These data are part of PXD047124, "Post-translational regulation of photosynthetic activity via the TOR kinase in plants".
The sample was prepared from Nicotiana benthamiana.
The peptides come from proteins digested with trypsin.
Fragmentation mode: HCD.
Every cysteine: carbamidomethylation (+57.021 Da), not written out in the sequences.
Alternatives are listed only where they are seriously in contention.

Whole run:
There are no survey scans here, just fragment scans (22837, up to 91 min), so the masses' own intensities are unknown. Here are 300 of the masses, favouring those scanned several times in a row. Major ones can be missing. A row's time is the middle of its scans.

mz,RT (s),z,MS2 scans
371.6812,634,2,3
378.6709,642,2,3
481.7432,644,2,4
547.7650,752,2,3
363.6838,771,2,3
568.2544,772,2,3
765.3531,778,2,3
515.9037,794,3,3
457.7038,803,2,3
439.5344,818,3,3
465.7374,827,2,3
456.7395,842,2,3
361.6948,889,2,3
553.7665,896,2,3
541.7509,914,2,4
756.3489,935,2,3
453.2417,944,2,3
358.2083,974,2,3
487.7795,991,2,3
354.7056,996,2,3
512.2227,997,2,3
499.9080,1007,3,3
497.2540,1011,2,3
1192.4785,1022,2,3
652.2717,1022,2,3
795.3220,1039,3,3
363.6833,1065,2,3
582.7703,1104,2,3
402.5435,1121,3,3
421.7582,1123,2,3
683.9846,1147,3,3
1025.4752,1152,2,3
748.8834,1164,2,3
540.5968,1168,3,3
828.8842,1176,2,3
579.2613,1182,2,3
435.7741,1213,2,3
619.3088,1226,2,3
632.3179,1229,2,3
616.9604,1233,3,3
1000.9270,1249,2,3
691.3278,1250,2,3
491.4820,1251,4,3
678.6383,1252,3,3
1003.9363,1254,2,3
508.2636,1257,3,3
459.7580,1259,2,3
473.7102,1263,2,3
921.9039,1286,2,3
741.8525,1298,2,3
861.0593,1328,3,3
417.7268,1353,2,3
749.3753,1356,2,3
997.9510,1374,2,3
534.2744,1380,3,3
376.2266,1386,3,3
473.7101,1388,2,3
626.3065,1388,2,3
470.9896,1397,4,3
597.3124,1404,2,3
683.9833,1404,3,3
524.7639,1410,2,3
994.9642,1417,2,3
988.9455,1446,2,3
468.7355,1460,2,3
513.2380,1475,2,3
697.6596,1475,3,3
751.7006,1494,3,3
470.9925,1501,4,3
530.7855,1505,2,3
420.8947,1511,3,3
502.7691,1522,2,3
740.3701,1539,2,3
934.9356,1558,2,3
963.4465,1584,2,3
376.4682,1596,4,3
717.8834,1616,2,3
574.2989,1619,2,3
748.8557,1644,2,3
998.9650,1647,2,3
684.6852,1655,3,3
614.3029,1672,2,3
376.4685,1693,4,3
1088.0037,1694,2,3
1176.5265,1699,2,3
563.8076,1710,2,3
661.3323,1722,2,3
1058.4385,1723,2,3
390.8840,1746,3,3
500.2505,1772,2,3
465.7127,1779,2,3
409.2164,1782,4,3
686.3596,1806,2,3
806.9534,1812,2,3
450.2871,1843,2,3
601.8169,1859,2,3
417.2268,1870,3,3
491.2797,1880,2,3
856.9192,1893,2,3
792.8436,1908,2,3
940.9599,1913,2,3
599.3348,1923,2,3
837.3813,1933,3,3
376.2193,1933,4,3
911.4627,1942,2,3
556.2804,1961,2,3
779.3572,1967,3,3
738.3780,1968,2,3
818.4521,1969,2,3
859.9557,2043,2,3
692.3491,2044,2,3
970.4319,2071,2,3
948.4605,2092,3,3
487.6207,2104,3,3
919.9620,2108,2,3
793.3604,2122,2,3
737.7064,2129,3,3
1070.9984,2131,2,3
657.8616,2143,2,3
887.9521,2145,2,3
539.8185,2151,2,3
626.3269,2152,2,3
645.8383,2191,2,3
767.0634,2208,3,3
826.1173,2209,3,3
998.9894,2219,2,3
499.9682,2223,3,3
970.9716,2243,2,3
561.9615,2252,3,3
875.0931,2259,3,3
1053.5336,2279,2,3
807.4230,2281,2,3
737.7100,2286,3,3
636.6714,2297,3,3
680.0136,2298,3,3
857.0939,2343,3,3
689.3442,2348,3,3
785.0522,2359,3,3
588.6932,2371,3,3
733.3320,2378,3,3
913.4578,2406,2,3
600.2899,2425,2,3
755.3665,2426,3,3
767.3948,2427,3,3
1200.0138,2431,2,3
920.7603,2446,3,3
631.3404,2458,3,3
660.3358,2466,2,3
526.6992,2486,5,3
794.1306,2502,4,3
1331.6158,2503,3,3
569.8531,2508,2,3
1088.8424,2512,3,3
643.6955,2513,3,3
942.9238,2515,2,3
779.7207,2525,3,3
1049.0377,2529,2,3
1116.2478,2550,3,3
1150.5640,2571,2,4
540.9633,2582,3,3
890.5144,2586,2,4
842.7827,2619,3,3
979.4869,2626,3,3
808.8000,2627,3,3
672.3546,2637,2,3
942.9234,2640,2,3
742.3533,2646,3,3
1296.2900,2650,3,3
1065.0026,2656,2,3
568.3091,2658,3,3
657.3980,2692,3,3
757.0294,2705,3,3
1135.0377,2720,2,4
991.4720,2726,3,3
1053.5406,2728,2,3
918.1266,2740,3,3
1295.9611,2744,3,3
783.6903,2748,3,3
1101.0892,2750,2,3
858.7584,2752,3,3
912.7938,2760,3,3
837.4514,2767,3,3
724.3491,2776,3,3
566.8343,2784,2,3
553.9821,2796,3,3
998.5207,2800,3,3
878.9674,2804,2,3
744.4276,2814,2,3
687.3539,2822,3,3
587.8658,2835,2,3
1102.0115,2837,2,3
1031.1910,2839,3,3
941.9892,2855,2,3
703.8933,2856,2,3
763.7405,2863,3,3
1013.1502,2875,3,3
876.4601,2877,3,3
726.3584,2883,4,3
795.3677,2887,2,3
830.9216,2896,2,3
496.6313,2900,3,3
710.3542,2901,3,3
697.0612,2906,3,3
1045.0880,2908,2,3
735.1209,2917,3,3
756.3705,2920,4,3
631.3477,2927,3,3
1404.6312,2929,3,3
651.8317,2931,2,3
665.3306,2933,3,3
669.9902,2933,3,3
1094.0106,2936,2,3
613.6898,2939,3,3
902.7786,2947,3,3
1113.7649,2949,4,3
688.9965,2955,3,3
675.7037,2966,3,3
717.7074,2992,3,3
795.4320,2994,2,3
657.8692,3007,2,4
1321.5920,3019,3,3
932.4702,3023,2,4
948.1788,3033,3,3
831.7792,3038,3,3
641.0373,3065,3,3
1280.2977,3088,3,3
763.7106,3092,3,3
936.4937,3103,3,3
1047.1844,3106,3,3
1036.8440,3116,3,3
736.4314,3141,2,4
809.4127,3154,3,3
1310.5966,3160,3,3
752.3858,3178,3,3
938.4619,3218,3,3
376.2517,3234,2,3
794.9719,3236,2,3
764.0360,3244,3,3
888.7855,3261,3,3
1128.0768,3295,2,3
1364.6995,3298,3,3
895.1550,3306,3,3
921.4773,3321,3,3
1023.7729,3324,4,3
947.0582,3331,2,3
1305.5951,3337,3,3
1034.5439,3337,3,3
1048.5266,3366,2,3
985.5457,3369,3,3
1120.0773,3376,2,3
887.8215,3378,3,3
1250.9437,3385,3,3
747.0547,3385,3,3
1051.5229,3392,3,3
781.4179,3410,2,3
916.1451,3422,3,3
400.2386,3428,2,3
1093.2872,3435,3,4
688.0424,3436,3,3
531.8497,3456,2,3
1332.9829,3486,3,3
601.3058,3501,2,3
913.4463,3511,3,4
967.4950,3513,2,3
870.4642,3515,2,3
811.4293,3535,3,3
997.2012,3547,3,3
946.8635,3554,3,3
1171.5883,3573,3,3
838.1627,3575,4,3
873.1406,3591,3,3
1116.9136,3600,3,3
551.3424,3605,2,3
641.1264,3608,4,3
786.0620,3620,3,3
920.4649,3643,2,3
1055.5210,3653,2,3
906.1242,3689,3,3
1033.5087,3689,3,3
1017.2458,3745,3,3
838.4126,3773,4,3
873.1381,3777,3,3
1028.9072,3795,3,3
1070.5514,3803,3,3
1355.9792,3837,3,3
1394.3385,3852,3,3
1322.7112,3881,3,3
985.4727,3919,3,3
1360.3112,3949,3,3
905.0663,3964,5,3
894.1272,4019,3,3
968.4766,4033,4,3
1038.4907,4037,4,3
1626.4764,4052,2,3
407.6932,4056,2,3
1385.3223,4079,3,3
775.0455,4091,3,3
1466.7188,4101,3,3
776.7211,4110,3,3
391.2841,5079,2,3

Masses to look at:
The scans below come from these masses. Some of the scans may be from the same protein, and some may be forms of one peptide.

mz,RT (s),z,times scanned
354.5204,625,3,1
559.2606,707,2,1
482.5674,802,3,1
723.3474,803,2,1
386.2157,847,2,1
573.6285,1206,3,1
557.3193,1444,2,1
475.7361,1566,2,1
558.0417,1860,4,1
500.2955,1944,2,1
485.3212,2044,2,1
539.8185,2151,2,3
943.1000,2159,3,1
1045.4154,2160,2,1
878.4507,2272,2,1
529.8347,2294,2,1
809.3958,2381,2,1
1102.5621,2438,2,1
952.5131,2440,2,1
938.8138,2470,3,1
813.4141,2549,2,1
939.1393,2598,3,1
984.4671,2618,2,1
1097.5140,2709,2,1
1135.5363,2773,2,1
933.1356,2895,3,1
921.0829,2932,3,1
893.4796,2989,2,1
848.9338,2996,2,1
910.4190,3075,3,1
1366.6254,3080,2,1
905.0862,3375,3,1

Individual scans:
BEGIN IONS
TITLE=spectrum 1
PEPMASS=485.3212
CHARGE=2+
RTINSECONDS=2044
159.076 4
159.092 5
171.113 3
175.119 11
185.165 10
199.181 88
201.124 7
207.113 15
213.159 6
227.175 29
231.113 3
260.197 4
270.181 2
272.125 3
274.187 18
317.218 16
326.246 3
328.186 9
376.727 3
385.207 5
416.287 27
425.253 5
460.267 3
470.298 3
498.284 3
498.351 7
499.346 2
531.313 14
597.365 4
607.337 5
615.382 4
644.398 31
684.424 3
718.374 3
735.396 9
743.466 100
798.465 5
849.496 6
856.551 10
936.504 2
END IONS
Best candidate: LIVLDVGLK, probability 0.99
Ions assigned: 260.20 y_2 | 317.22 y_3 | 416.29 y_4 | 531.31 y_5 | 644.40 y_6 | 743.47 y_7 | 856.55 y_8 | 227.18 b_2 | 326.25 b_3 | 199.18 a_2 | 171.11 int(GL) | 185.17 int(IV-CO) | 213.16 int(IV) | 270.18 int(VGL) | 272.13 int(DVG) | 328.19 int(VLD) | 385.21 int(LDVG)

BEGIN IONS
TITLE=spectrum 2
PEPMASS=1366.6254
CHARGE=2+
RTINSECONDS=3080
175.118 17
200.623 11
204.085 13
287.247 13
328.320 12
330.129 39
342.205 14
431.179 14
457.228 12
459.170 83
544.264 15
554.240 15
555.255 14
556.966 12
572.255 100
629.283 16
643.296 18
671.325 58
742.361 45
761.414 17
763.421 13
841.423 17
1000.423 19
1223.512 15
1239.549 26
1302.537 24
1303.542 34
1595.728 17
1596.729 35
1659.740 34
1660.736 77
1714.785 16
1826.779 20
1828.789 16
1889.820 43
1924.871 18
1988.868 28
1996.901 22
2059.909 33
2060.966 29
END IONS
Best candidate: DDVELVAVN(deam)DPFISTDYM(ox)TYMFK picked at isotope +2, probability 0.85
Ions assigned: 1302.54 y_10 | 1659.74 y_13 | 1988.87 y_16 | 2059.91 y_17 | 330.13 b_3 | 459.17 b_4 | 572.26 b_5 | 671.33 b_6 | 742.36 b_7 | 841.42 b_8 | 1924.87 y_16-CH4SO | 554.24 b_5-H2O | 1714.79 b_16-NH3 | 431.18 a_4 | 544.26 a_5 | 342.21 int(VEL) | 457.23 int(DVEL) | 1303.54 y_10 isotope | 1660.74 y_13 isotope

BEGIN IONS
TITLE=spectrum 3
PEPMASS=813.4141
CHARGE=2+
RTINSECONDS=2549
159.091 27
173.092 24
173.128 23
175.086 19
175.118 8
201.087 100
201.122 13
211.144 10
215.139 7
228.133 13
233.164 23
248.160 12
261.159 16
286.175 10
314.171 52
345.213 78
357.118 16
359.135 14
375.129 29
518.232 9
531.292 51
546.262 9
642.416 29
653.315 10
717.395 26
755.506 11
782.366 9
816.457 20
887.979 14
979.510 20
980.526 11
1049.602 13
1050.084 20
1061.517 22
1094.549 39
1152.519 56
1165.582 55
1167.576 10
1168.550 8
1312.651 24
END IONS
Best candidate: AELFADYVSVWPTK, probability 0.99
Ions assigned: 248.16 y_2 | 345.21 y_3 | 531.29 y_4 | 717.40 y_6 | 816.46 y_7 | 979.51 y_8 | 1094.55 y_9 | 1165.58 y_10 | 1312.65 y_11 | 201.09 b_2 | 314.17 b_3 | 173.09 a_2 | 286.18 a_3 | 233.16 int(LF-CO) | 261.16 int(LF) | 159.09 immonium W

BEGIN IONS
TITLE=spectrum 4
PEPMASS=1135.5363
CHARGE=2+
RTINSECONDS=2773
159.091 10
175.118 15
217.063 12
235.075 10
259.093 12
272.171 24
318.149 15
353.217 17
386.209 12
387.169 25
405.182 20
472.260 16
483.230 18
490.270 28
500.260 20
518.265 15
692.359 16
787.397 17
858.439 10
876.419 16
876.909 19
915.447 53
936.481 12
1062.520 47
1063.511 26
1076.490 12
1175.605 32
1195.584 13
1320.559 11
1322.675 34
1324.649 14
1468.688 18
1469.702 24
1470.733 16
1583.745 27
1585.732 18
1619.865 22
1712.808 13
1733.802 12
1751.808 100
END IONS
Best candidate: EEIGEENFFLFGATADEVPR, probability 0.99
Ions assigned: 175.12 y_1 | 272.17 y_2 | 787.40 y_7 | 858.44 y_8 | 915.45 y_9 | 1062.52 y_10 | 1175.61 y_11 | 1322.68 y_12 | 1712.81 y_15 | 259.09 b_2
Probably mixed in: GLM(ox)SLPADGSESTAFIEDWVK, charge 2, m/z 1135.03; its peaks: 318.15 b_3 | 405.18 b_4 | 518.27 b_5 | 936.48 y_7 | 1324.65 y_11 | 1468.69 y_13 | 1751.81 y_16

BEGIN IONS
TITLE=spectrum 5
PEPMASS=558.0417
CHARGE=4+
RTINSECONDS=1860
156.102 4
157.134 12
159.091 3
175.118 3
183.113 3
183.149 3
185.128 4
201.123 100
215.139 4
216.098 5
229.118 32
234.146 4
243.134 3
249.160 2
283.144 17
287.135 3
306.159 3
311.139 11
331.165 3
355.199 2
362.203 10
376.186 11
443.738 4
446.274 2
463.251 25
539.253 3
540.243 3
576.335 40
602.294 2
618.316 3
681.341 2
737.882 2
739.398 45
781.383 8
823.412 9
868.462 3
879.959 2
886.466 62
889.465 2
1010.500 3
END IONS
Best candidate: none found

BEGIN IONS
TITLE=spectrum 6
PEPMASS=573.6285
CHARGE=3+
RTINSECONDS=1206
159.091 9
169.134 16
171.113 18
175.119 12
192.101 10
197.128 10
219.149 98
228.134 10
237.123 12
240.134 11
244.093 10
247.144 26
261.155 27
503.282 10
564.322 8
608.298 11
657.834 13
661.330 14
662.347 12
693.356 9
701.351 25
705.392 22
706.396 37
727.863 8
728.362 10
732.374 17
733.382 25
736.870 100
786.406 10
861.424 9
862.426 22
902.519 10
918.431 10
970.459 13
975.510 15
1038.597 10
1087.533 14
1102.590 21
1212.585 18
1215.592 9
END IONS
Best candidate: FVASVQSERPDLENK, probability 0.99
Ions assigned: 261.16 y_2 | 503.28 y_4 | 1087.53 y_9 | 1215.59 y_10 | 608.30 y_10 2+ | 657.83 y_11 2+ | 701.35 y_12 2+ | 736.87 y_13 2+ | 786.41 y_14 2+ | 247.14 b_2 | 727.86 y_13-H2O 2+ | 728.36 y_13-NH3 2+ | 219.15 a_2 | 171.11 int(VA) | 228.13 int(VQ) | 244.09 int(EN)

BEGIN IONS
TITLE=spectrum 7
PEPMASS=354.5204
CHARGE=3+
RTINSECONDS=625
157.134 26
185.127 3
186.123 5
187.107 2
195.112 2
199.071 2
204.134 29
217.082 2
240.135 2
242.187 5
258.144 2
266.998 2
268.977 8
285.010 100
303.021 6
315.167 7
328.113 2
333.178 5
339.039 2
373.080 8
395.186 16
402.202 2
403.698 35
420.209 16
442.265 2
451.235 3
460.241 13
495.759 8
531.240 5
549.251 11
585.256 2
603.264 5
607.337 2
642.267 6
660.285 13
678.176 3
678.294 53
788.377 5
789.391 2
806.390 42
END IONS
Best candidate: AAIKEESEGK, probability 0.99
Ions assigned: 204.13 y_2 | 333.18 y_3 | 420.21 y_4 | 549.25 y_5 | 678.29 y_6 | 806.39 y_7 | 403.70 y_7 2+ | 460.24 y_8 2+ | 495.76 y_9 2+ | 186.12 y_2-H2O | 187.11 y_2-NH3 | 315.17 y_3-H2O | 402.20 y_4-H2O | 531.24 y_5-H2O | 660.29 y_6-H2O | 788.38 y_7-H2O | 395.19 y_7-NH3 2+ | 451.24 y_8-H2O 2+ | 157.13 int(AI-CO) | 185.13 int(AI) | 199.07 int(ES-H2O) | 217.08 int(ES) | 240.14 int(KE-H2O) | 242.19 int(IK) | 258.14 int(KE) | 442.27 int(AIKE)

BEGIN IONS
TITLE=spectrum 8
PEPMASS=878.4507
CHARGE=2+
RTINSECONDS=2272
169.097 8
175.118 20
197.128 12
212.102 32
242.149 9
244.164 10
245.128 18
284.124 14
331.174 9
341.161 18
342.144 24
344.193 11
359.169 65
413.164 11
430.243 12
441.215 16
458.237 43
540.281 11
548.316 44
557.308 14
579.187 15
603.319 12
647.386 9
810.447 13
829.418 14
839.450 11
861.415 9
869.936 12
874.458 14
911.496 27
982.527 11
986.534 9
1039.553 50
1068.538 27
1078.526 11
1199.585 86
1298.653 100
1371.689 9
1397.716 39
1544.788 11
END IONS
Best candidate: NPFVVCGATYVPIYR, probability 0.99
Ions assigned: 175.12 y_1 | 548.32 y_4 | 647.39 y_5 | 810.45 y_6 | 911.50 y_7 | 982.53 y_8 | 1039.55 y_9 | 1199.59 y_10 | 1298.65 y_11 | 1397.72 y_12 | 1544.79 y_13 | 212.10 b_2 | 359.17 b_3 | 458.24 b_4 | 557.31 b_5 | 341.16 b_3-H2O | 342.14 b_3-NH3 | 441.22 b_4-NH3 | 540.28 b_5-NH3 | 331.17 a_3 | 430.24 a_4 | 869.94 prec-NH3 2+ | 197.13 int(VP) | 245.13 int(PF) | 344.19 int(PFV)

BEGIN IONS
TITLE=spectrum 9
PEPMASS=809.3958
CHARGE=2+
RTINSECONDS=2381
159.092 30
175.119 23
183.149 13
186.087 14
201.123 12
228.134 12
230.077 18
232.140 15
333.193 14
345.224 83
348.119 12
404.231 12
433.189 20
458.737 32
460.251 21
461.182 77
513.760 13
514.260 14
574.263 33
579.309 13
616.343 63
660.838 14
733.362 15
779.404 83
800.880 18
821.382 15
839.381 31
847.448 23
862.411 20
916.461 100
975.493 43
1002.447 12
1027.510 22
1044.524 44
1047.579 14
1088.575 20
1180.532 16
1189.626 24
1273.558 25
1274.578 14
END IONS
Best candidate: (pyro)-QWYLQHYGVDIGR, probability 0.99
Ions assigned: 175.12 y_1 | 232.14 y_2 | 345.22 y_3 | 460.25 y_4 | 616.34 y_6 | 779.40 y_7 | 916.46 y_8 | 458.74 y_8 2+ | 1044.52 y_9 | 579.31 y_10 2+ | 660.84 y_11 2+ | 461.18 b_3 | 574.26 b_4 | 839.38 b_6 | 1002.45 b_7 | 1273.56 b_10 | 513.76 y_9-H2O 2+ | 821.38 b_6-H2O | 433.19 a_3 | 800.88 prec-NH3 2+ | 159.09 immonium W | 514.26 y_9-H2O 2+ isotope

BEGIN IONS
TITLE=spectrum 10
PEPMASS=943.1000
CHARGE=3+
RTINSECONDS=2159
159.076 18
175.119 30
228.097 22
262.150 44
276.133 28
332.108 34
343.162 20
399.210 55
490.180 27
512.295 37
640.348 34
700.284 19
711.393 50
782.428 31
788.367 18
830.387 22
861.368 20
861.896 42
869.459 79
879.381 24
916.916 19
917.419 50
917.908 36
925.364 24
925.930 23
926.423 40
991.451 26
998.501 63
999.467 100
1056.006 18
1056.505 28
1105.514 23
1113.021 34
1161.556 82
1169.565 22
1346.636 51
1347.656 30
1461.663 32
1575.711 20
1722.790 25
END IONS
Best candidate: ASSEDLNLFQFNDGQYESAAQLHSR, probability 0.99
Ions assigned: 175.12 y_1 | 262.15 y_2 | 399.21 y_3 | 512.30 y_4 | 640.35 y_5 | 711.39 y_6 | 782.43 y_7 | 869.46 y_8 | 998.50 y_9 | 1161.56 y_10 | 1346.64 y_12 | 1461.66 y_13 | 1575.71 y_14 | 788.37 y_14 2+ | 1722.79 y_15 | 861.90 y_15 2+ | 925.93 y_16 2+ | 999.47 y_17 2+ | 1056.01 y_18 2+ | 1113.02 y_19 2+ | 1169.57 y_20 2+ | 159.08 b_2 | 490.18 b_5 | 830.39 b_8 | 1105.51 b_10 | 916.92 y_16-H2O 2+ | 917.42 y_16-NH3 2+ | 228.10 b_3-H2O | 700.28 b_7-NH3 | 276.13 int(FQ) | 332.11 int(SED) | 343.16 int(DLN) | 926.42 y_16 2+ isotope | 1056.51 y_18 2+ isotope

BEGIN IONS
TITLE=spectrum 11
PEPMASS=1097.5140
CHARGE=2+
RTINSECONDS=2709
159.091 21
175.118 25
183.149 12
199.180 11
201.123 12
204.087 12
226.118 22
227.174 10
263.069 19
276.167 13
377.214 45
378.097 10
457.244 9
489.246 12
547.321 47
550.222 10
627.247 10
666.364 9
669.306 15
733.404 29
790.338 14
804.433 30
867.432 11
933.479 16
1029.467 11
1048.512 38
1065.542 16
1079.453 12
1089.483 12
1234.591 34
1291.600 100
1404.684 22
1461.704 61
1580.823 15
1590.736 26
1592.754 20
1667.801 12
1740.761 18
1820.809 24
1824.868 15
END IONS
Best candidate: LLM(ox)DDEGLGWDEAWGITTR, probability 0.99
Ions assigned: 175.12 y_1 | 276.17 y_2 | 377.21 y_3 | 547.32 y_5 | 733.40 y_6 | 804.43 y_7 | 933.48 y_8 | 1048.51 y_9 | 1234.59 y_10 | 1291.60 y_11 | 1404.68 y_12 | 1461.70 y_13 | 1590.74 y_14 | 1820.81 y_16 | 227.17 b_2 | 489.25 b_4 | 790.34 b_7 | 669.31 b_6-CH4SO | 199.18 a_2 | 263.07 int(M(ox)D) | 378.10 int(M(ox)DD) | 159.09 immonium W

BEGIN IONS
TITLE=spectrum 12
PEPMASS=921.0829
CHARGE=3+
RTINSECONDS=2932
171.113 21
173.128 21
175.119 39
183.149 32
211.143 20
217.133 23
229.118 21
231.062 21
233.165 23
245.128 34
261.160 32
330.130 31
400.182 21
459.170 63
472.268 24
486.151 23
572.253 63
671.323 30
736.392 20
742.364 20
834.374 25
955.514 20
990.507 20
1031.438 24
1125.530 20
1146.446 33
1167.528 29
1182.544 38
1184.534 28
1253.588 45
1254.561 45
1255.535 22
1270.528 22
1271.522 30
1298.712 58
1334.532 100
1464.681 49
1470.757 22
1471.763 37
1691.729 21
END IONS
Best candidate: DDVELVAVNDPFISTDYM(diox)TYM(ox)FK, probability 0.40
Ions assigned: 1031.44 y_7 | 1146.45 y_8 | 1334.53 y_10 | 1691.73 y_13 | 231.06 b_2 | 330.13 b_3 | 459.17 b_4 | 572.25 b_5 | 671.32 b_6 | 742.36 b_7 | 1270.53 y_10-CH4SO | 400.18 int(AVND) | 1271.52 y_10-CH4SO isotope

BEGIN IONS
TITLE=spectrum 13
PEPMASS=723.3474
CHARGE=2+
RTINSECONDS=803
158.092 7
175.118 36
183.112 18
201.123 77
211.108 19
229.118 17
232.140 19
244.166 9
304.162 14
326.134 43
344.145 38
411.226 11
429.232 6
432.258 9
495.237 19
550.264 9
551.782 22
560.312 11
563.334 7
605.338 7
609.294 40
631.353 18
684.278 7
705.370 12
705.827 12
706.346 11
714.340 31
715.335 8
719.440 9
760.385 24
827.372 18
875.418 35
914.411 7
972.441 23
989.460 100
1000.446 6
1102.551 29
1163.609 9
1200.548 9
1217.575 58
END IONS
Best candidate: EVDINDEAQKER, probability 0.99
Ions assigned: 175.12 y_1 | 304.16 y_2 | 432.26 y_3 | 560.31 y_4 | 631.35 y_5 | 760.39 y_6 | 875.42 y_7 | 989.46 y_8 | 495.24 y_8 2+ | 1102.55 y_9 | 551.78 y_9 2+ | 1217.58 y_10 | 609.29 y_10 2+ | 229.12 b_2 | 344.15 b_3 | 158.09 y_1-NH3 | 972.44 y_8-NH3 | 1200.55 y_10-NH3 | 211.11 b_2-H2O | 326.13 b_3-H2O | 201.12 a_2 | 714.34 prec-H2O 2+

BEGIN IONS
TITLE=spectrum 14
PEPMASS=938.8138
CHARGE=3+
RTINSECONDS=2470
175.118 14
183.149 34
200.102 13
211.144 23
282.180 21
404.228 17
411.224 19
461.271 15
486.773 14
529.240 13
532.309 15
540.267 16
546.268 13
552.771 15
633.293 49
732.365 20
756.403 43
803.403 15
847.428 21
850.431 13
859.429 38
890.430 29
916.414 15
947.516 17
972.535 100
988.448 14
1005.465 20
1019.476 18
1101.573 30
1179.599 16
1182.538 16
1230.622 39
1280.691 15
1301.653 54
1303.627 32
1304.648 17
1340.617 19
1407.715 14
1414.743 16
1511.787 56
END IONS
Best candidate: FNGNISDVSAVAQPLAEEPTEIASNIK, probability 0.90
Ions assigned: 461.27 y_4 | 532.31 y_5 | 972.54 y_9 | 486.77 y_9 2+ | 1101.57 y_10 | 1230.62 y_11 | 1301.65 y_12 | 1414.74 y_13 | 1511.79 y_14 | 756.40 y_14 2+ | 546.27 b_5 | 633.29 b_6 | 1005.47 b_10 | 1303.63 b_13 | 847.43 y_16-NH3 2+ | 529.24 b_5-NH3 | 916.41 b_9-H2O | 988.45 b_10-NH3 | 1407.72 prec 2+ | 183.15 int(PL-CO) | 200.10 int(AQ) | 211.14 int(PL) | 282.18 int(PLA) | 411.22 int(PLAE) | 540.27 int(PLAEE)

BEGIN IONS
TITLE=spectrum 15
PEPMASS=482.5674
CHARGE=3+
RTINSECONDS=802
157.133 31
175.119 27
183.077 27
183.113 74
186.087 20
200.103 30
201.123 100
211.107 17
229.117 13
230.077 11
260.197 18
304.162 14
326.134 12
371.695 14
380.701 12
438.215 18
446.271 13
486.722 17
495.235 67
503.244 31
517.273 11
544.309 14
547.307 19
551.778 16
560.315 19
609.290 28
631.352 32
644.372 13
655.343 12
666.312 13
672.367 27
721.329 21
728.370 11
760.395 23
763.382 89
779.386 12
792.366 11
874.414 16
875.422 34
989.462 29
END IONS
Same neutral mass as scan 13, at another charge and at about the same time. Recurring here: scan 13's y_4, y_5, y_6, y_7, y_8, y_8 2+, y_9 2+ and y_10 2+.
Best candidate: EVDINDEAQKER, probability 0.99
Ions assigned: 175.12 y_1 | 304.16 y_2 | 560.32 y_4 | 631.35 y_5 | 760.40 y_6 | 380.70 y_6 2+ | 875.42 y_7 | 438.22 y_7 2+ | 989.46 y_8 | 495.24 y_8 2+ | 551.78 y_9 2+ | 609.29 y_10 2+ | 229.12 b_2 | 371.70 y_6-H2O 2+ | 486.72 y_8-NH3 2+ | 211.11 b_2-H2O | 326.13 b_3-H2O | 201.12 a_2 | 200.10 int(AQ) | 230.08 int(ND)

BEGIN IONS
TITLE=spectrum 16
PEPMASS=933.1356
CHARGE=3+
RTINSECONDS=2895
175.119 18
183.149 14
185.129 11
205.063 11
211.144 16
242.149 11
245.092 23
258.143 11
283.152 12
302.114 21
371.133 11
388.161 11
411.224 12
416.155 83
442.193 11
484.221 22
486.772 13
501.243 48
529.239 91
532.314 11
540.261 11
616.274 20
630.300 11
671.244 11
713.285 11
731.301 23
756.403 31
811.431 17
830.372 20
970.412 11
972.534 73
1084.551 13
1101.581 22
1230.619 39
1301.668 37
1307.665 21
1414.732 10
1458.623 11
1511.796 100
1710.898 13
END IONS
Compared with scan 14, this peptide measures about 17.03 Da lighter. Recurring here: scan 14's y_9, y_9 2+, y_10, y_11, y_12, y_13, y_14 and y_14 2+. Moved by the same mass: that scan's b_5 to 529.24.
Best candidate: FN(-nh3)GNISDVSAVAQPLAEEPTEIASNIK, probability 0.65; FNGN(-nh3)ISDVSAVAQPLAEEPTEIASNIK, probability 0.10
The fragments leave the site open.
Ions assigned (first sequence): 532.31 y_5 | 972.53 y_9 | 486.77 y_9 2+ | 1101.58 y_10 | 1230.62 y_11 | 1301.67 y_12 | 1414.73 y_13 | 1511.80 y_14 | 756.40 y_14 2+ | 1710.90 y_16 | 245.09 b_2 | 302.11 b_3 | 416.16 b_4 | 529.24 b_5 | 616.27 b_6 | 731.30 b_7 | 830.37 b_8 | 258.14 y_5-NH3 2+ | 1084.55 y_10-NH3 | 811.43 y_15-H2O 2+ | 713.29 b_7-H2O | 388.16 a_4 | 501.24 a_5 | 183.15 int(PL-CO) | 185.13 int(LA) | 211.14 int(PL) | 242.15 int(AVA) | 411.22 int(PLAE)

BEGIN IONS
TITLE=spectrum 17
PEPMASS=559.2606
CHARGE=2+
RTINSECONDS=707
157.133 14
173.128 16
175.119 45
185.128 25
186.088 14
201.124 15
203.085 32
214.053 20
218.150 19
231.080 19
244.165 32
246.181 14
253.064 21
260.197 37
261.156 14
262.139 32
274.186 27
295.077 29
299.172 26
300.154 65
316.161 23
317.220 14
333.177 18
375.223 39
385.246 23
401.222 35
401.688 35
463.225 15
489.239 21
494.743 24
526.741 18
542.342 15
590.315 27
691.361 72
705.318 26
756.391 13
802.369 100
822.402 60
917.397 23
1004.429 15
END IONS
Best candidate: LSDPSEAENR, probability 0.99
Ions assigned: 175.12 y_1 | 489.24 y_4 | 705.32 y_6 | 802.37 y_7 | 401.69 y_7 2+ | 917.40 y_8 | 1004.43 y_9 | 201.12 b_2 | 173.13 a_2
Probably mixed in: M(ox)M(ox)MTSGEAVK, charge 2, m/z 558.74; its peaks: 246.18 y_2 | 295.08 b_2 | 317.22 y_3 | 590.32 y_6 | 691.36 y_7 | 822.40 y_8

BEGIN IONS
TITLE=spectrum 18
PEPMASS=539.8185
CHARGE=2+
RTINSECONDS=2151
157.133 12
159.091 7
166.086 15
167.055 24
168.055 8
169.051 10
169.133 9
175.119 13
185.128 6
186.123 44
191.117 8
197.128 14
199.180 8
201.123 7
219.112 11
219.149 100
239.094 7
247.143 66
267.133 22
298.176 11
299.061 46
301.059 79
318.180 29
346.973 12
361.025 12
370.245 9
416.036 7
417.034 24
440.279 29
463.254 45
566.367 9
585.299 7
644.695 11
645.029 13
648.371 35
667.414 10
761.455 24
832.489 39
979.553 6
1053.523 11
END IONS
Best candidate: VFALLKEMK, probability 0.95
Ions assigned: 648.37 y_5 | 761.46 y_6 | 832.49 y_7 | 979.55 y_8 | 247.14 b_2 | 318.18 b_3 | 219.15 a_2

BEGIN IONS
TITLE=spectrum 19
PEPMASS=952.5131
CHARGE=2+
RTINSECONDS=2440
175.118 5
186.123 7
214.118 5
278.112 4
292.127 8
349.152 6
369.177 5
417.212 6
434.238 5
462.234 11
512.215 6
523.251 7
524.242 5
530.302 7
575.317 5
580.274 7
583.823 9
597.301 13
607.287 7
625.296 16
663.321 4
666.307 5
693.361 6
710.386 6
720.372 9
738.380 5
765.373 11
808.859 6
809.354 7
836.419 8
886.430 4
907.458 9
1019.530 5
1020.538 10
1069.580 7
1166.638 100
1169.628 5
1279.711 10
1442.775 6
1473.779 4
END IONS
Best candidate: LGYGAYIPPAEEAAVAALK, probability 0.60
Ions assigned: 1069.58 y_11 | 1166.64 y_12 | 583.82 y_12 2+ | 1279.71 y_13 | 1442.78 y_14 | 462.23 b_5 | 625.30 b_6 | 738.38 b_7 | 607.29 b_6-H2O | 720.37 b_7-H2O | 434.24 a_5 | 597.30 a_6 | 710.39 a_7 | 278.11 int(GYG) | 292.13 int(YGA) | 349.15 int(GYGA)

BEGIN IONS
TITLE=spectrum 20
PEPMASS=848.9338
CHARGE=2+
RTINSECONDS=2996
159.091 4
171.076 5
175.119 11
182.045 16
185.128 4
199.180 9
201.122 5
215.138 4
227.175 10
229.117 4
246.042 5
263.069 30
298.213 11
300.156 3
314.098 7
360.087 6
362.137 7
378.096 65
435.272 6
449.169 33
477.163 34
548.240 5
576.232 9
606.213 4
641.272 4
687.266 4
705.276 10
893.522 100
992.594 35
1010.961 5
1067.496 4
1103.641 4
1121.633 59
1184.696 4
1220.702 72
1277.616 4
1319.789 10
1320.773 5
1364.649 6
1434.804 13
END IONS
Best candidate: DM(ox)DVVEVPTFLFIR, probability 0.99
Ions assigned: 175.12 y_1 | 435.27 y_3 | 893.52 y_7 | 992.59 y_8 | 1121.63 y_9 | 1220.70 y_10 | 1434.80 y_12 | 263.07 b_2 | 378.10 b_3 | 477.16 b_4 | 576.23 b_5 | 705.28 b_6 | 314.10 b_3-CH4SO | 360.09 b_3-H2O | 687.27 b_6-H2O | 449.17 a_4 | 548.24 a_5 | 201.12 int(VE-CO) | 229.12 int(VE) | 362.14 int(M(ox)DV)

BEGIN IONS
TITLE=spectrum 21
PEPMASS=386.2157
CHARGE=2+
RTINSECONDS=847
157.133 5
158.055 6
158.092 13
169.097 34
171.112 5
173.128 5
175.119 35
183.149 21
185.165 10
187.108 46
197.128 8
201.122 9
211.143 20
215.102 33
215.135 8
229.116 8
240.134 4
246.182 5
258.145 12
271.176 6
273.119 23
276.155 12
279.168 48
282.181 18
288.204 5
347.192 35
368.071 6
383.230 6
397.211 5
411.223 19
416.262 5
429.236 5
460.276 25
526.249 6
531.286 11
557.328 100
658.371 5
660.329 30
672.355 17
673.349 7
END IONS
Best candidate: VDPLAEK, probability 0.99
Ions assigned: 276.16 y_2 | 347.19 y_3 | 460.28 y_4 | 557.33 y_5 | 279.17 y_5 2+ | 672.36 y_6 | 215.10 b_2 | 258.15 y_2-H2O | 187.11 a_2 | 183.15 int(PL-CO) | 211.14 int(PL) | 282.18 int(PLA) | 397.21 int(DPLA) | 411.22 int(PLAE)

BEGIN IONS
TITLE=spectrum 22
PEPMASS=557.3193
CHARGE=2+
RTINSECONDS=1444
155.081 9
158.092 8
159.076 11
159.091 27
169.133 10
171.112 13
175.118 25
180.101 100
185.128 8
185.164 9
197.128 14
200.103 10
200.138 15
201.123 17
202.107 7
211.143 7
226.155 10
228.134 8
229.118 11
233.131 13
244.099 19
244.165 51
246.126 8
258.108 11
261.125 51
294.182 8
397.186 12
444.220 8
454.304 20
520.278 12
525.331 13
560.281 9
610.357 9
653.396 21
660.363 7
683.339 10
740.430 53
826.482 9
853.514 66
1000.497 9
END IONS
Best candidate: LM(ox)LSGAAPLPK, probability 0.99
Ions assigned: 244.17 y_2 | 454.30 y_4 | 525.33 y_5 | 653.40 y_7 | 740.43 y_8 | 853.51 y_9 | 261.13 b_2 | 226.16 y_2-H2O | 197.13 b_2-CH4SO | 233.13 a_2 | 200.10 int(GAA)

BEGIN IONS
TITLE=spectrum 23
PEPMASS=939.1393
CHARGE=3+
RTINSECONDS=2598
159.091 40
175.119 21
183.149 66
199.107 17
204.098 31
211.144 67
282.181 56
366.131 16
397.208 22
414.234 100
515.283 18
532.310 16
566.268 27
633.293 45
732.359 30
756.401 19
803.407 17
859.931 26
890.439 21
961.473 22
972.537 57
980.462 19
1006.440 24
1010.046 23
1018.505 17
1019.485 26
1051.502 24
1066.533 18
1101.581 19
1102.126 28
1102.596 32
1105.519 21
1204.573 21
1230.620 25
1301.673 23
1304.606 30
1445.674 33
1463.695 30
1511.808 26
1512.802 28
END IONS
Relative to scan 14, this peptide measures about 0.98 Da heavier. Shared peaks include scan 14's y_5, y_9, y_10, y_11, y_12, y_14 and y_14 2+. Shifted by that mass: scan 14's b_10 to 1006.44, b_13 to 1304.61.
Best candidate: FN(deam)GNISDVSAVAQPLAEEPTEIASNIK, probability 0.75; FNGN(deam)ISDVSAVAQPLAEEPTEIASNIK, probability 0.05
The fragments leave the site open.
Ions assigned (first sequence): 532.31 y_5 | 972.54 y_9 | 1101.58 y_10 | 1230.62 y_11 | 1301.67 y_12 | 1511.81 y_14 | 756.40 y_14 2+ | 1006.44 b_10 | 1105.52 b_11 | 1304.61 b_13 | 515.28 y_5-NH3 | 282.18 int(PLA) | 1512.80 y_14 isotope

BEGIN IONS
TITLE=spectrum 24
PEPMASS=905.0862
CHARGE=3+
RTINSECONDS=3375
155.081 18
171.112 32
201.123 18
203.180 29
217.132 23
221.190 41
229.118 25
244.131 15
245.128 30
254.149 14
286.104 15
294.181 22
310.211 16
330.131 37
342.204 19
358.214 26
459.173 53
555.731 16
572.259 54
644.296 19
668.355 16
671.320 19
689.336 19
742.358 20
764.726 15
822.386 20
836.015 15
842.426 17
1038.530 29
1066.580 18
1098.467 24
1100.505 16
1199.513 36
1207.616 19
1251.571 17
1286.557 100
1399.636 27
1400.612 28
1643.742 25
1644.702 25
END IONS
Best candidate: DDVELVAVNDPFISTDYMTYMFK, probability 0.99
Ions assigned: 294.18 y_2 | 689.34 y_5 | 1098.47 y_8 | 1199.51 y_9 | 1286.56 y_10 | 1399.64 y_11 | 1643.74 y_13 | 822.39 y_13 2+ | 330.13 b_3 | 459.17 b_4 | 572.26 b_5 | 671.32 b_6 | 742.36 b_7 | 171.11 int(VA) | 201.12 int(IS) | 217.13 int(PF-CO) | 229.12 int(VE) | 245.13 int(PF) | 342.20 int(VEL) | 358.21 int(PFI)

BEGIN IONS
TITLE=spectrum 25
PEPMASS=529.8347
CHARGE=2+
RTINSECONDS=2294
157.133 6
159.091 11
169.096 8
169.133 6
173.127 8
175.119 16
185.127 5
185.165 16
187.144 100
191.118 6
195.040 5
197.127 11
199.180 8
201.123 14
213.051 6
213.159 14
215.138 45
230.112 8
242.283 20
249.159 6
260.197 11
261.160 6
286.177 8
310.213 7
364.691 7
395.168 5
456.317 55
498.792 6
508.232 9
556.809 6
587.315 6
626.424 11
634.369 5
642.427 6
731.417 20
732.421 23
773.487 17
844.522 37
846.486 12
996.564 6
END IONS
Best candidate: TLAFGIPVLK, probability 0.99
Ions assigned: 260.20 y_2 | 456.32 y_4 | 626.42 y_6 | 773.49 y_7 | 844.52 y_8 | 215.14 b_2 | 286.18 b_3 | 197.13 b_2-H2O | 187.14 a_2 | 157.13 int(LA-CO) | 185.13 int(LA) | 185.17 int(VL-CO) | 213.16 int(VL) | 310.21 int(IPV)

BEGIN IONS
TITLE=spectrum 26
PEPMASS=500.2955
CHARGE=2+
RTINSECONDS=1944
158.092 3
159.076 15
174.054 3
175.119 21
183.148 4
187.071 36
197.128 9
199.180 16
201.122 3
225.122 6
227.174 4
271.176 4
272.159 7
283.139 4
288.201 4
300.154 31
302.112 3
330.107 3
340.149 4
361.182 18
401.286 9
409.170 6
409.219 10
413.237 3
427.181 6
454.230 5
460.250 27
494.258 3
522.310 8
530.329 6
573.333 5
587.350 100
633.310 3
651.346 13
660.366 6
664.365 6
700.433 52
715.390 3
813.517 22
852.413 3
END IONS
Best candidate: GELIGEILR, probability 0.99
Ions assigned: 175.12 y_1 | 288.20 y_2 | 401.29 y_3 | 530.33 y_4 | 587.35 y_5 | 700.43 y_6 | 813.52 y_7 | 187.07 b_2 | 300.15 b_3 | 413.24 b_4 | 158.09 y_1-NH3 | 271.18 y_2-NH3 | 159.08 a_2 | 272.16 a_3 | 199.18 int(LI-CO) | 227.17 int(LI)

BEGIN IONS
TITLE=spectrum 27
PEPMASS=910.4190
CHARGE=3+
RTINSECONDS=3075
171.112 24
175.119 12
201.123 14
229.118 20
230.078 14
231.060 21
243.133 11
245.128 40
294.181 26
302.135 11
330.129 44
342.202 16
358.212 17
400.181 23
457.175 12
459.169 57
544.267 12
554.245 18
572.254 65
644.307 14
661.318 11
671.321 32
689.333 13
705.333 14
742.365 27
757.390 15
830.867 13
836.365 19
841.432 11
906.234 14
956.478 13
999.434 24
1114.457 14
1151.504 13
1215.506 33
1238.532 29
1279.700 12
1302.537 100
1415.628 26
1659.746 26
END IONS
Against scan 24, this peptide measures about 16.00 Da heavier. Shared peaks include that scan's b_3, b_4, b_5, b_6, b_7, y_2 and y_5. Moved by the same mass: scan 24's y_8 to 1114.46, y_9 to 1215.51, y_10 to 1302.54, y_11 to 1415.63, y_13 to 1659.75.
Best candidate: DDVELVAVNDPFISTDYM(ox)TYMFK, probability 0.60; DDVELVAVNDPFISTDYMTYM(ox)FK, probability 0.40
The fragments leave the site open.
Ions assigned (first sequence): 294.18 y_2 | 689.33 y_5 | 836.37 y_6 | 999.43 y_7 | 1114.46 y_8 | 1215.51 y_9 | 1302.54 y_10 | 1415.63 y_11 | 1659.75 y_13 | 231.06 b_2 | 330.13 b_3 | 459.17 b_4 | 572.25 b_5 | 671.32 b_6 | 742.37 b_7 | 841.43 b_8 | 1151.50 y_9-CH4SO | 1238.53 y_10-CH4SO | 554.25 b_5-H2O | 302.14 a_3 | 171.11 int(VA) | 201.12 int(IS) | 229.12 int(VE) | 230.08 int(ND) | 243.13 int(EL) | 245.13 int(PF) | 342.20 int(VEL) | 358.21 int(PFI) | 400.18 int(AVND) | 661.32 int(PFISTD)

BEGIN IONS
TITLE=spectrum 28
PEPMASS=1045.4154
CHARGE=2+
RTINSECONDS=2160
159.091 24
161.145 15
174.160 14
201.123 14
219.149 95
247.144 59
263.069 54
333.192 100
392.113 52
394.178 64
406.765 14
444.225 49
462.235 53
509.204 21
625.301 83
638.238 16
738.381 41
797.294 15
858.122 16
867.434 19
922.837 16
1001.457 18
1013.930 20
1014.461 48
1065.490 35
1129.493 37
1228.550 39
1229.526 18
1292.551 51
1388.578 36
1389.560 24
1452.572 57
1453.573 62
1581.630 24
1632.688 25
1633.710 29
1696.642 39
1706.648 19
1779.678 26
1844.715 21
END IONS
Best candidate: FVM(ox)DECYDM(ox)ELYEWK, probability 0.99
Ions assigned: 333.19 y_2 | 462.24 y_3 | 625.30 y_4 | 738.38 y_5 | 867.43 y_6 | 1014.46 y_7 | 1129.49 y_8 | 1292.55 y_9 | 1452.57 y_10 | 1581.63 y_11 | 1696.64 y_12 | 247.14 b_2 | 394.18 b_3 | 509.20 b_4 | 638.24 b_5 | 444.23 y_3-H2O | 1065.49 y_8-CH4SO | 1228.55 y_9-CH4SO | 1388.58 y_10-CH4SO | 1779.68 y_13-CH4SO | 219.15 a_2 | 263.07 int(M(ox)D) | 392.11 int(M(ox)DE) | 159.09 immonium W | 1453.57 y_10 isotope

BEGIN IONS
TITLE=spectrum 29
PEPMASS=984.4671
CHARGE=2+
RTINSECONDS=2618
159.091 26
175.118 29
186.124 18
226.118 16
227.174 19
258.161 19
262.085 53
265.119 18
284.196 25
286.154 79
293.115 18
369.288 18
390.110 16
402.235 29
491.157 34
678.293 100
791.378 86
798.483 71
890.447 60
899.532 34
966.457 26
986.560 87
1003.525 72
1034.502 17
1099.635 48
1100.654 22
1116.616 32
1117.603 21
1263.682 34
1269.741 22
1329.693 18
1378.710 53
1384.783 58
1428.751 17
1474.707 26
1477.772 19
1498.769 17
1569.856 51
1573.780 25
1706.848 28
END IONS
Best candidate: TCNDVDFLLVIGDETEK, probability 0.99
Ions assigned: 678.29 y_6 | 791.38 y_7 | 890.45 y_8 | 1003.53 y_9 | 1116.62 y_10 | 1263.68 y_11 | 1378.71 y_12 | 1477.77 y_13 | 1706.85 y_15 | 262.09 b_2 | 491.16 b_4 | 390.11 int(CND)

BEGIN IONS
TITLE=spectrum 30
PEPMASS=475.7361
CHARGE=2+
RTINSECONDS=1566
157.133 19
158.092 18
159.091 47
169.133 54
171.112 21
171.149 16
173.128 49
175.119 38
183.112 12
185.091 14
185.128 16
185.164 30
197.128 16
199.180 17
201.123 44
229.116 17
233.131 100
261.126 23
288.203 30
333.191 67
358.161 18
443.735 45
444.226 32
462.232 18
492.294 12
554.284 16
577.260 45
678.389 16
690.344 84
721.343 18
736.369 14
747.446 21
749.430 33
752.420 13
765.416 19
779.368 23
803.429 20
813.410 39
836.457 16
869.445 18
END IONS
Best candidate: M(ox)ILDEWK, probability 0.99
Ions assigned: 333.19 y_2 | 462.23 y_3 | 577.26 y_4 | 690.34 y_5 | 803.43 y_6 | 261.13 b_2 | 444.23 y_3-H2O | 197.13 b_2-CH4SO | 554.28 b_5-CH4SO | 233.13 a_2 | 443.74 prec-CH4SO 2+ | 358.16 int(LDE) | 159.09 immonium W

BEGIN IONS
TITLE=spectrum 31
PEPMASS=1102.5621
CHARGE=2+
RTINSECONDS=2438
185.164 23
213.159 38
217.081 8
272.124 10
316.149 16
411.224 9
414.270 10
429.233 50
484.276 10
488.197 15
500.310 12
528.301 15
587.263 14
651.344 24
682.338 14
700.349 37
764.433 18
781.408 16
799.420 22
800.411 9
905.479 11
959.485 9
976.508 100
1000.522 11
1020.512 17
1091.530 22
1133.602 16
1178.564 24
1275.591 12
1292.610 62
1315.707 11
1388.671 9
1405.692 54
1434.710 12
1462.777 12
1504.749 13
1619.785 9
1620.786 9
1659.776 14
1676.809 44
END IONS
Best candidate: LVTDVGDVINSDPDINNYLK, probability 0.99
Ions assigned: 651.34 y_5 | 764.43 y_6 | 976.51 y_8 | 1091.53 y_9 | 1178.56 y_10 | 1292.61 y_11 | 1405.69 y_12 | 1504.75 y_13 | 1619.79 y_14 | 1676.81 y_15 | 213.16 b_2 | 429.23 b_4 | 528.30 b_5 | 700.35 b_7 | 799.42 b_8 | 959.49 y_8-NH3 | 1275.59 y_11-NH3 | 1388.67 y_12-NH3 | 1659.78 y_15-NH3 | 411.22 b_4-H2O | 682.34 b_7-H2O | 781.41 b_8-H2O | 185.16 a_2 | 500.31 a_5 | 217.08 int(TD) | 272.12 int(DVG) | 316.15 int(VTD) | 1620.79 y_14 isotope

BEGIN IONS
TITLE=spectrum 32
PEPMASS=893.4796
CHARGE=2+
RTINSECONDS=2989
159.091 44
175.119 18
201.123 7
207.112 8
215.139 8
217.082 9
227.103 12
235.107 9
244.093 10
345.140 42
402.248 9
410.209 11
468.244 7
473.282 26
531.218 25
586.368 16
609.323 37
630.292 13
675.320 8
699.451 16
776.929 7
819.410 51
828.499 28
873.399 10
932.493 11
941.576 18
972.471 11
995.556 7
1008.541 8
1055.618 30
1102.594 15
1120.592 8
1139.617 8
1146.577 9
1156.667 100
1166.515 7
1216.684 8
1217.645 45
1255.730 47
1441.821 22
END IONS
Best candidate: TDQWVTNLELLANLR, probability 0.99
Ions assigned: 175.12 y_1 | 402.25 y_3 | 473.28 y_4 | 586.37 y_5 | 699.45 y_6 | 828.50 y_7 | 941.58 y_8 | 1055.62 y_9 | 1156.67 y_10 | 1255.73 y_11 | 1441.82 y_12 | 217.08 b_2 | 345.14 b_3 | 531.22 b_4 | 630.29 b_5 | 776.93 y_13-NH3 2+ | 244.09 int(DQ) | 159.09 immonium W
Probably mixed in: ISTPNAQLGLPELQLGILPGFGGTQR, charge 3, m/z 893.16; its peaks: 201.12 b_2 | 819.41 y_8 | 932.49 y_9 | 995.56 b_10 | 1102.59 y_11

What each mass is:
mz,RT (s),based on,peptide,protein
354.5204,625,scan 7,AAIKEESEGK,GAPC
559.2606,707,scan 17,LSDPSEAENR,Protein DJ-1 homolog B-like (A0A1U7VC80)
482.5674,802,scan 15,EVDINDEAQKER,LOW QUALITY PROTEIN: elongation factor 1-gamma 2-like (A0A1S3XNA5)
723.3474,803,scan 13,EVDINDEAQKER,LOW QUALITY PROTEIN: elongation factor 1-gamma 2-like (A0A1S3XNA5)
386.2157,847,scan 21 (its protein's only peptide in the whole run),VDPLAEK,Reticulon-like protein (A0A1U7VFY0) (rests on one peptide)
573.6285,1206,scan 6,FVASVQSERPDLENK,"Alpha-1,4 glucan phosphorylase (A0A1U7VA08)"
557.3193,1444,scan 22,LM(ox)LSGAAPLPK,Long-chain-fatty-acid--CoA ligase (A0A1S3YTT4)
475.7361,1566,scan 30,M(ox)ILDEWK,LOW QUALITY PROTEIN: elongation factor 1-gamma 2-like (A0A1S3XNA5)
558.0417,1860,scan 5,unassigned,-
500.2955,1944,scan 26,GELIGEILR,"Thioredoxin-like protein CDSP32, chloroplastic (A0A1U7VUN9)"
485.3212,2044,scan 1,LIVLDVGLK,"Thioredoxin-like protein CDSP32, chloroplastic (A0A1U7VUN9)"
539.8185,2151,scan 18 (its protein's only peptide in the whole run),VFALLKEMK,"Pentatricopeptide repeat-containing protein At3g62470, mitochondrial-like (A0A1U7VV74) (rests on one peptide)"
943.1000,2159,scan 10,ASSEDLNLFQFNDGQYESAAQLHSR,"Alpha-1,4 glucan phosphorylase (A0A1U7VA08)"
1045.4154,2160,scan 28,FVM(ox)DECYDM(ox)ELYEWK,LOW QUALITY PROTEIN: elongation factor 1-gamma 2-like (A0A1S3XNA5)
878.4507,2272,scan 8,NPFVVCGATYVPIYR,Coatomer subunit alpha (A0A1S3YFI6)
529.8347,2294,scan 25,TLAFGIPVLK,RNA helicase (A0A1U7XSN0)
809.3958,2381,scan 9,(pyro)-QWYLQHYGVDIGR,40S ribosomal protein S8 (A0A1U7WX54)
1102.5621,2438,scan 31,LVTDVGDVINSDPDINNYLK,"Alpha-1,4 glucan phosphorylase (A0A1U7VA08)"
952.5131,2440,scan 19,LGYGAYIPPAEEAAVAALK (uncertain),"LOW QUALITY PROTEIN: elongation factor 1-gamma 2-like (A0A1S3XNA5), if the peptide is right"
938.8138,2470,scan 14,FNGNISDVSAVAQPLAEEPTEIASNIK,"Alpha-1,4 glucan phosphorylase (A0A1U7VA08)"
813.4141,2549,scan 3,AELFADYVSVWPTK,"Alpha-1,4 glucan phosphorylase (A0A1U7VA08)"
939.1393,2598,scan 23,FN(deam)GNISDVSAVAQPLAEEPTEIASNIK (uncertain),"Alpha-1,4 glucan phosphorylase (A0A1U7VA08), if the peptide is right"
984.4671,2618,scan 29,TCNDVDFLLVIGDETEK,"Thioredoxin-like protein CDSP32, chloroplastic (A0A1U7VUN9)"
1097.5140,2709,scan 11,LLM(ox)DDEGLGWDEAWGITTR,"a variant or close relative of Alpha-1,4 glucan phosphorylase (A0A1U7VA08)"
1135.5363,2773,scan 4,EEIGEENFFLFGATADEVPR,"Alpha-1,4 glucan phosphorylase (A0A1U7VA08)"
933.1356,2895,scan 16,FN(-nh3)GNISDVSAVAQPLAEEPTEIASNIK (uncertain),"Alpha-1,4 glucan phosphorylase (A0A1U7VA08), if the peptide is right"
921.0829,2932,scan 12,DDVELVAVNDPFISTDYM(diox)TYM(ox)FK (only a guess),"GAPC, if the peptide is right"
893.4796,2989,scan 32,TDQWVTNLELLANLR,"Alpha-1,4 glucan phosphorylase (A0A1U7VA08)"
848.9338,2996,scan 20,DM(ox)DVVEVPTFLFIR,"Thioredoxin-like protein CDSP32, chloroplastic (A0A1U7VUN9)"
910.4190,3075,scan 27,DDVELVAVNDPFISTDYM(ox)TYMFK (site uncertain),GAPC
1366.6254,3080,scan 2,DDVELVAVN(deam)DPFISTDYM(ox)TYMFK picked at isotope +2,GAPC
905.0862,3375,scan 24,DDVELVAVNDPFISTDYMTYMFK,GAPC

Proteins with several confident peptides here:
- Scans 1, 20, 26 and 29: 4 peptides of Thioredoxin-like protein CDSP32, chloroplastic (LOC104220822, A0A1U7VUN9, Nicotiana sylvestris). These scans cover residues 114-130, 202-210, 252-265 and 279-287 of its 295 residues.
- Scans 2, 7, 24 and 27: 2 peptides of Glyceraldehyde-3-phosphate dehydrogenase, cytosolic (GAPC, P09094, Nicotiana tabacum). These scans cover residues 15-37 and 251-260 of its 326 residues. Scan 12 may belong here too.
- Scans 3, 4, 6, 10, 11, 14, 31 and 32: 8 peptides of Alpha-1,4 glucan phosphorylase (LOC104215145, A0A1U7VA08, Nicotiana sylvestris) or of its close relatives. Scans 16 and 23 may belong here too.
- Scans 13, 15, 28 and 30: 3 peptides of LOW QUALITY PROTEIN: elongation factor 1-gamma 2-like (LOC107766924, A0A1S3XNA5, Nicotiana tabacum). These scans cover residues 269-275 and 368-394 of its 417 residues. Scan 19 may belong here too.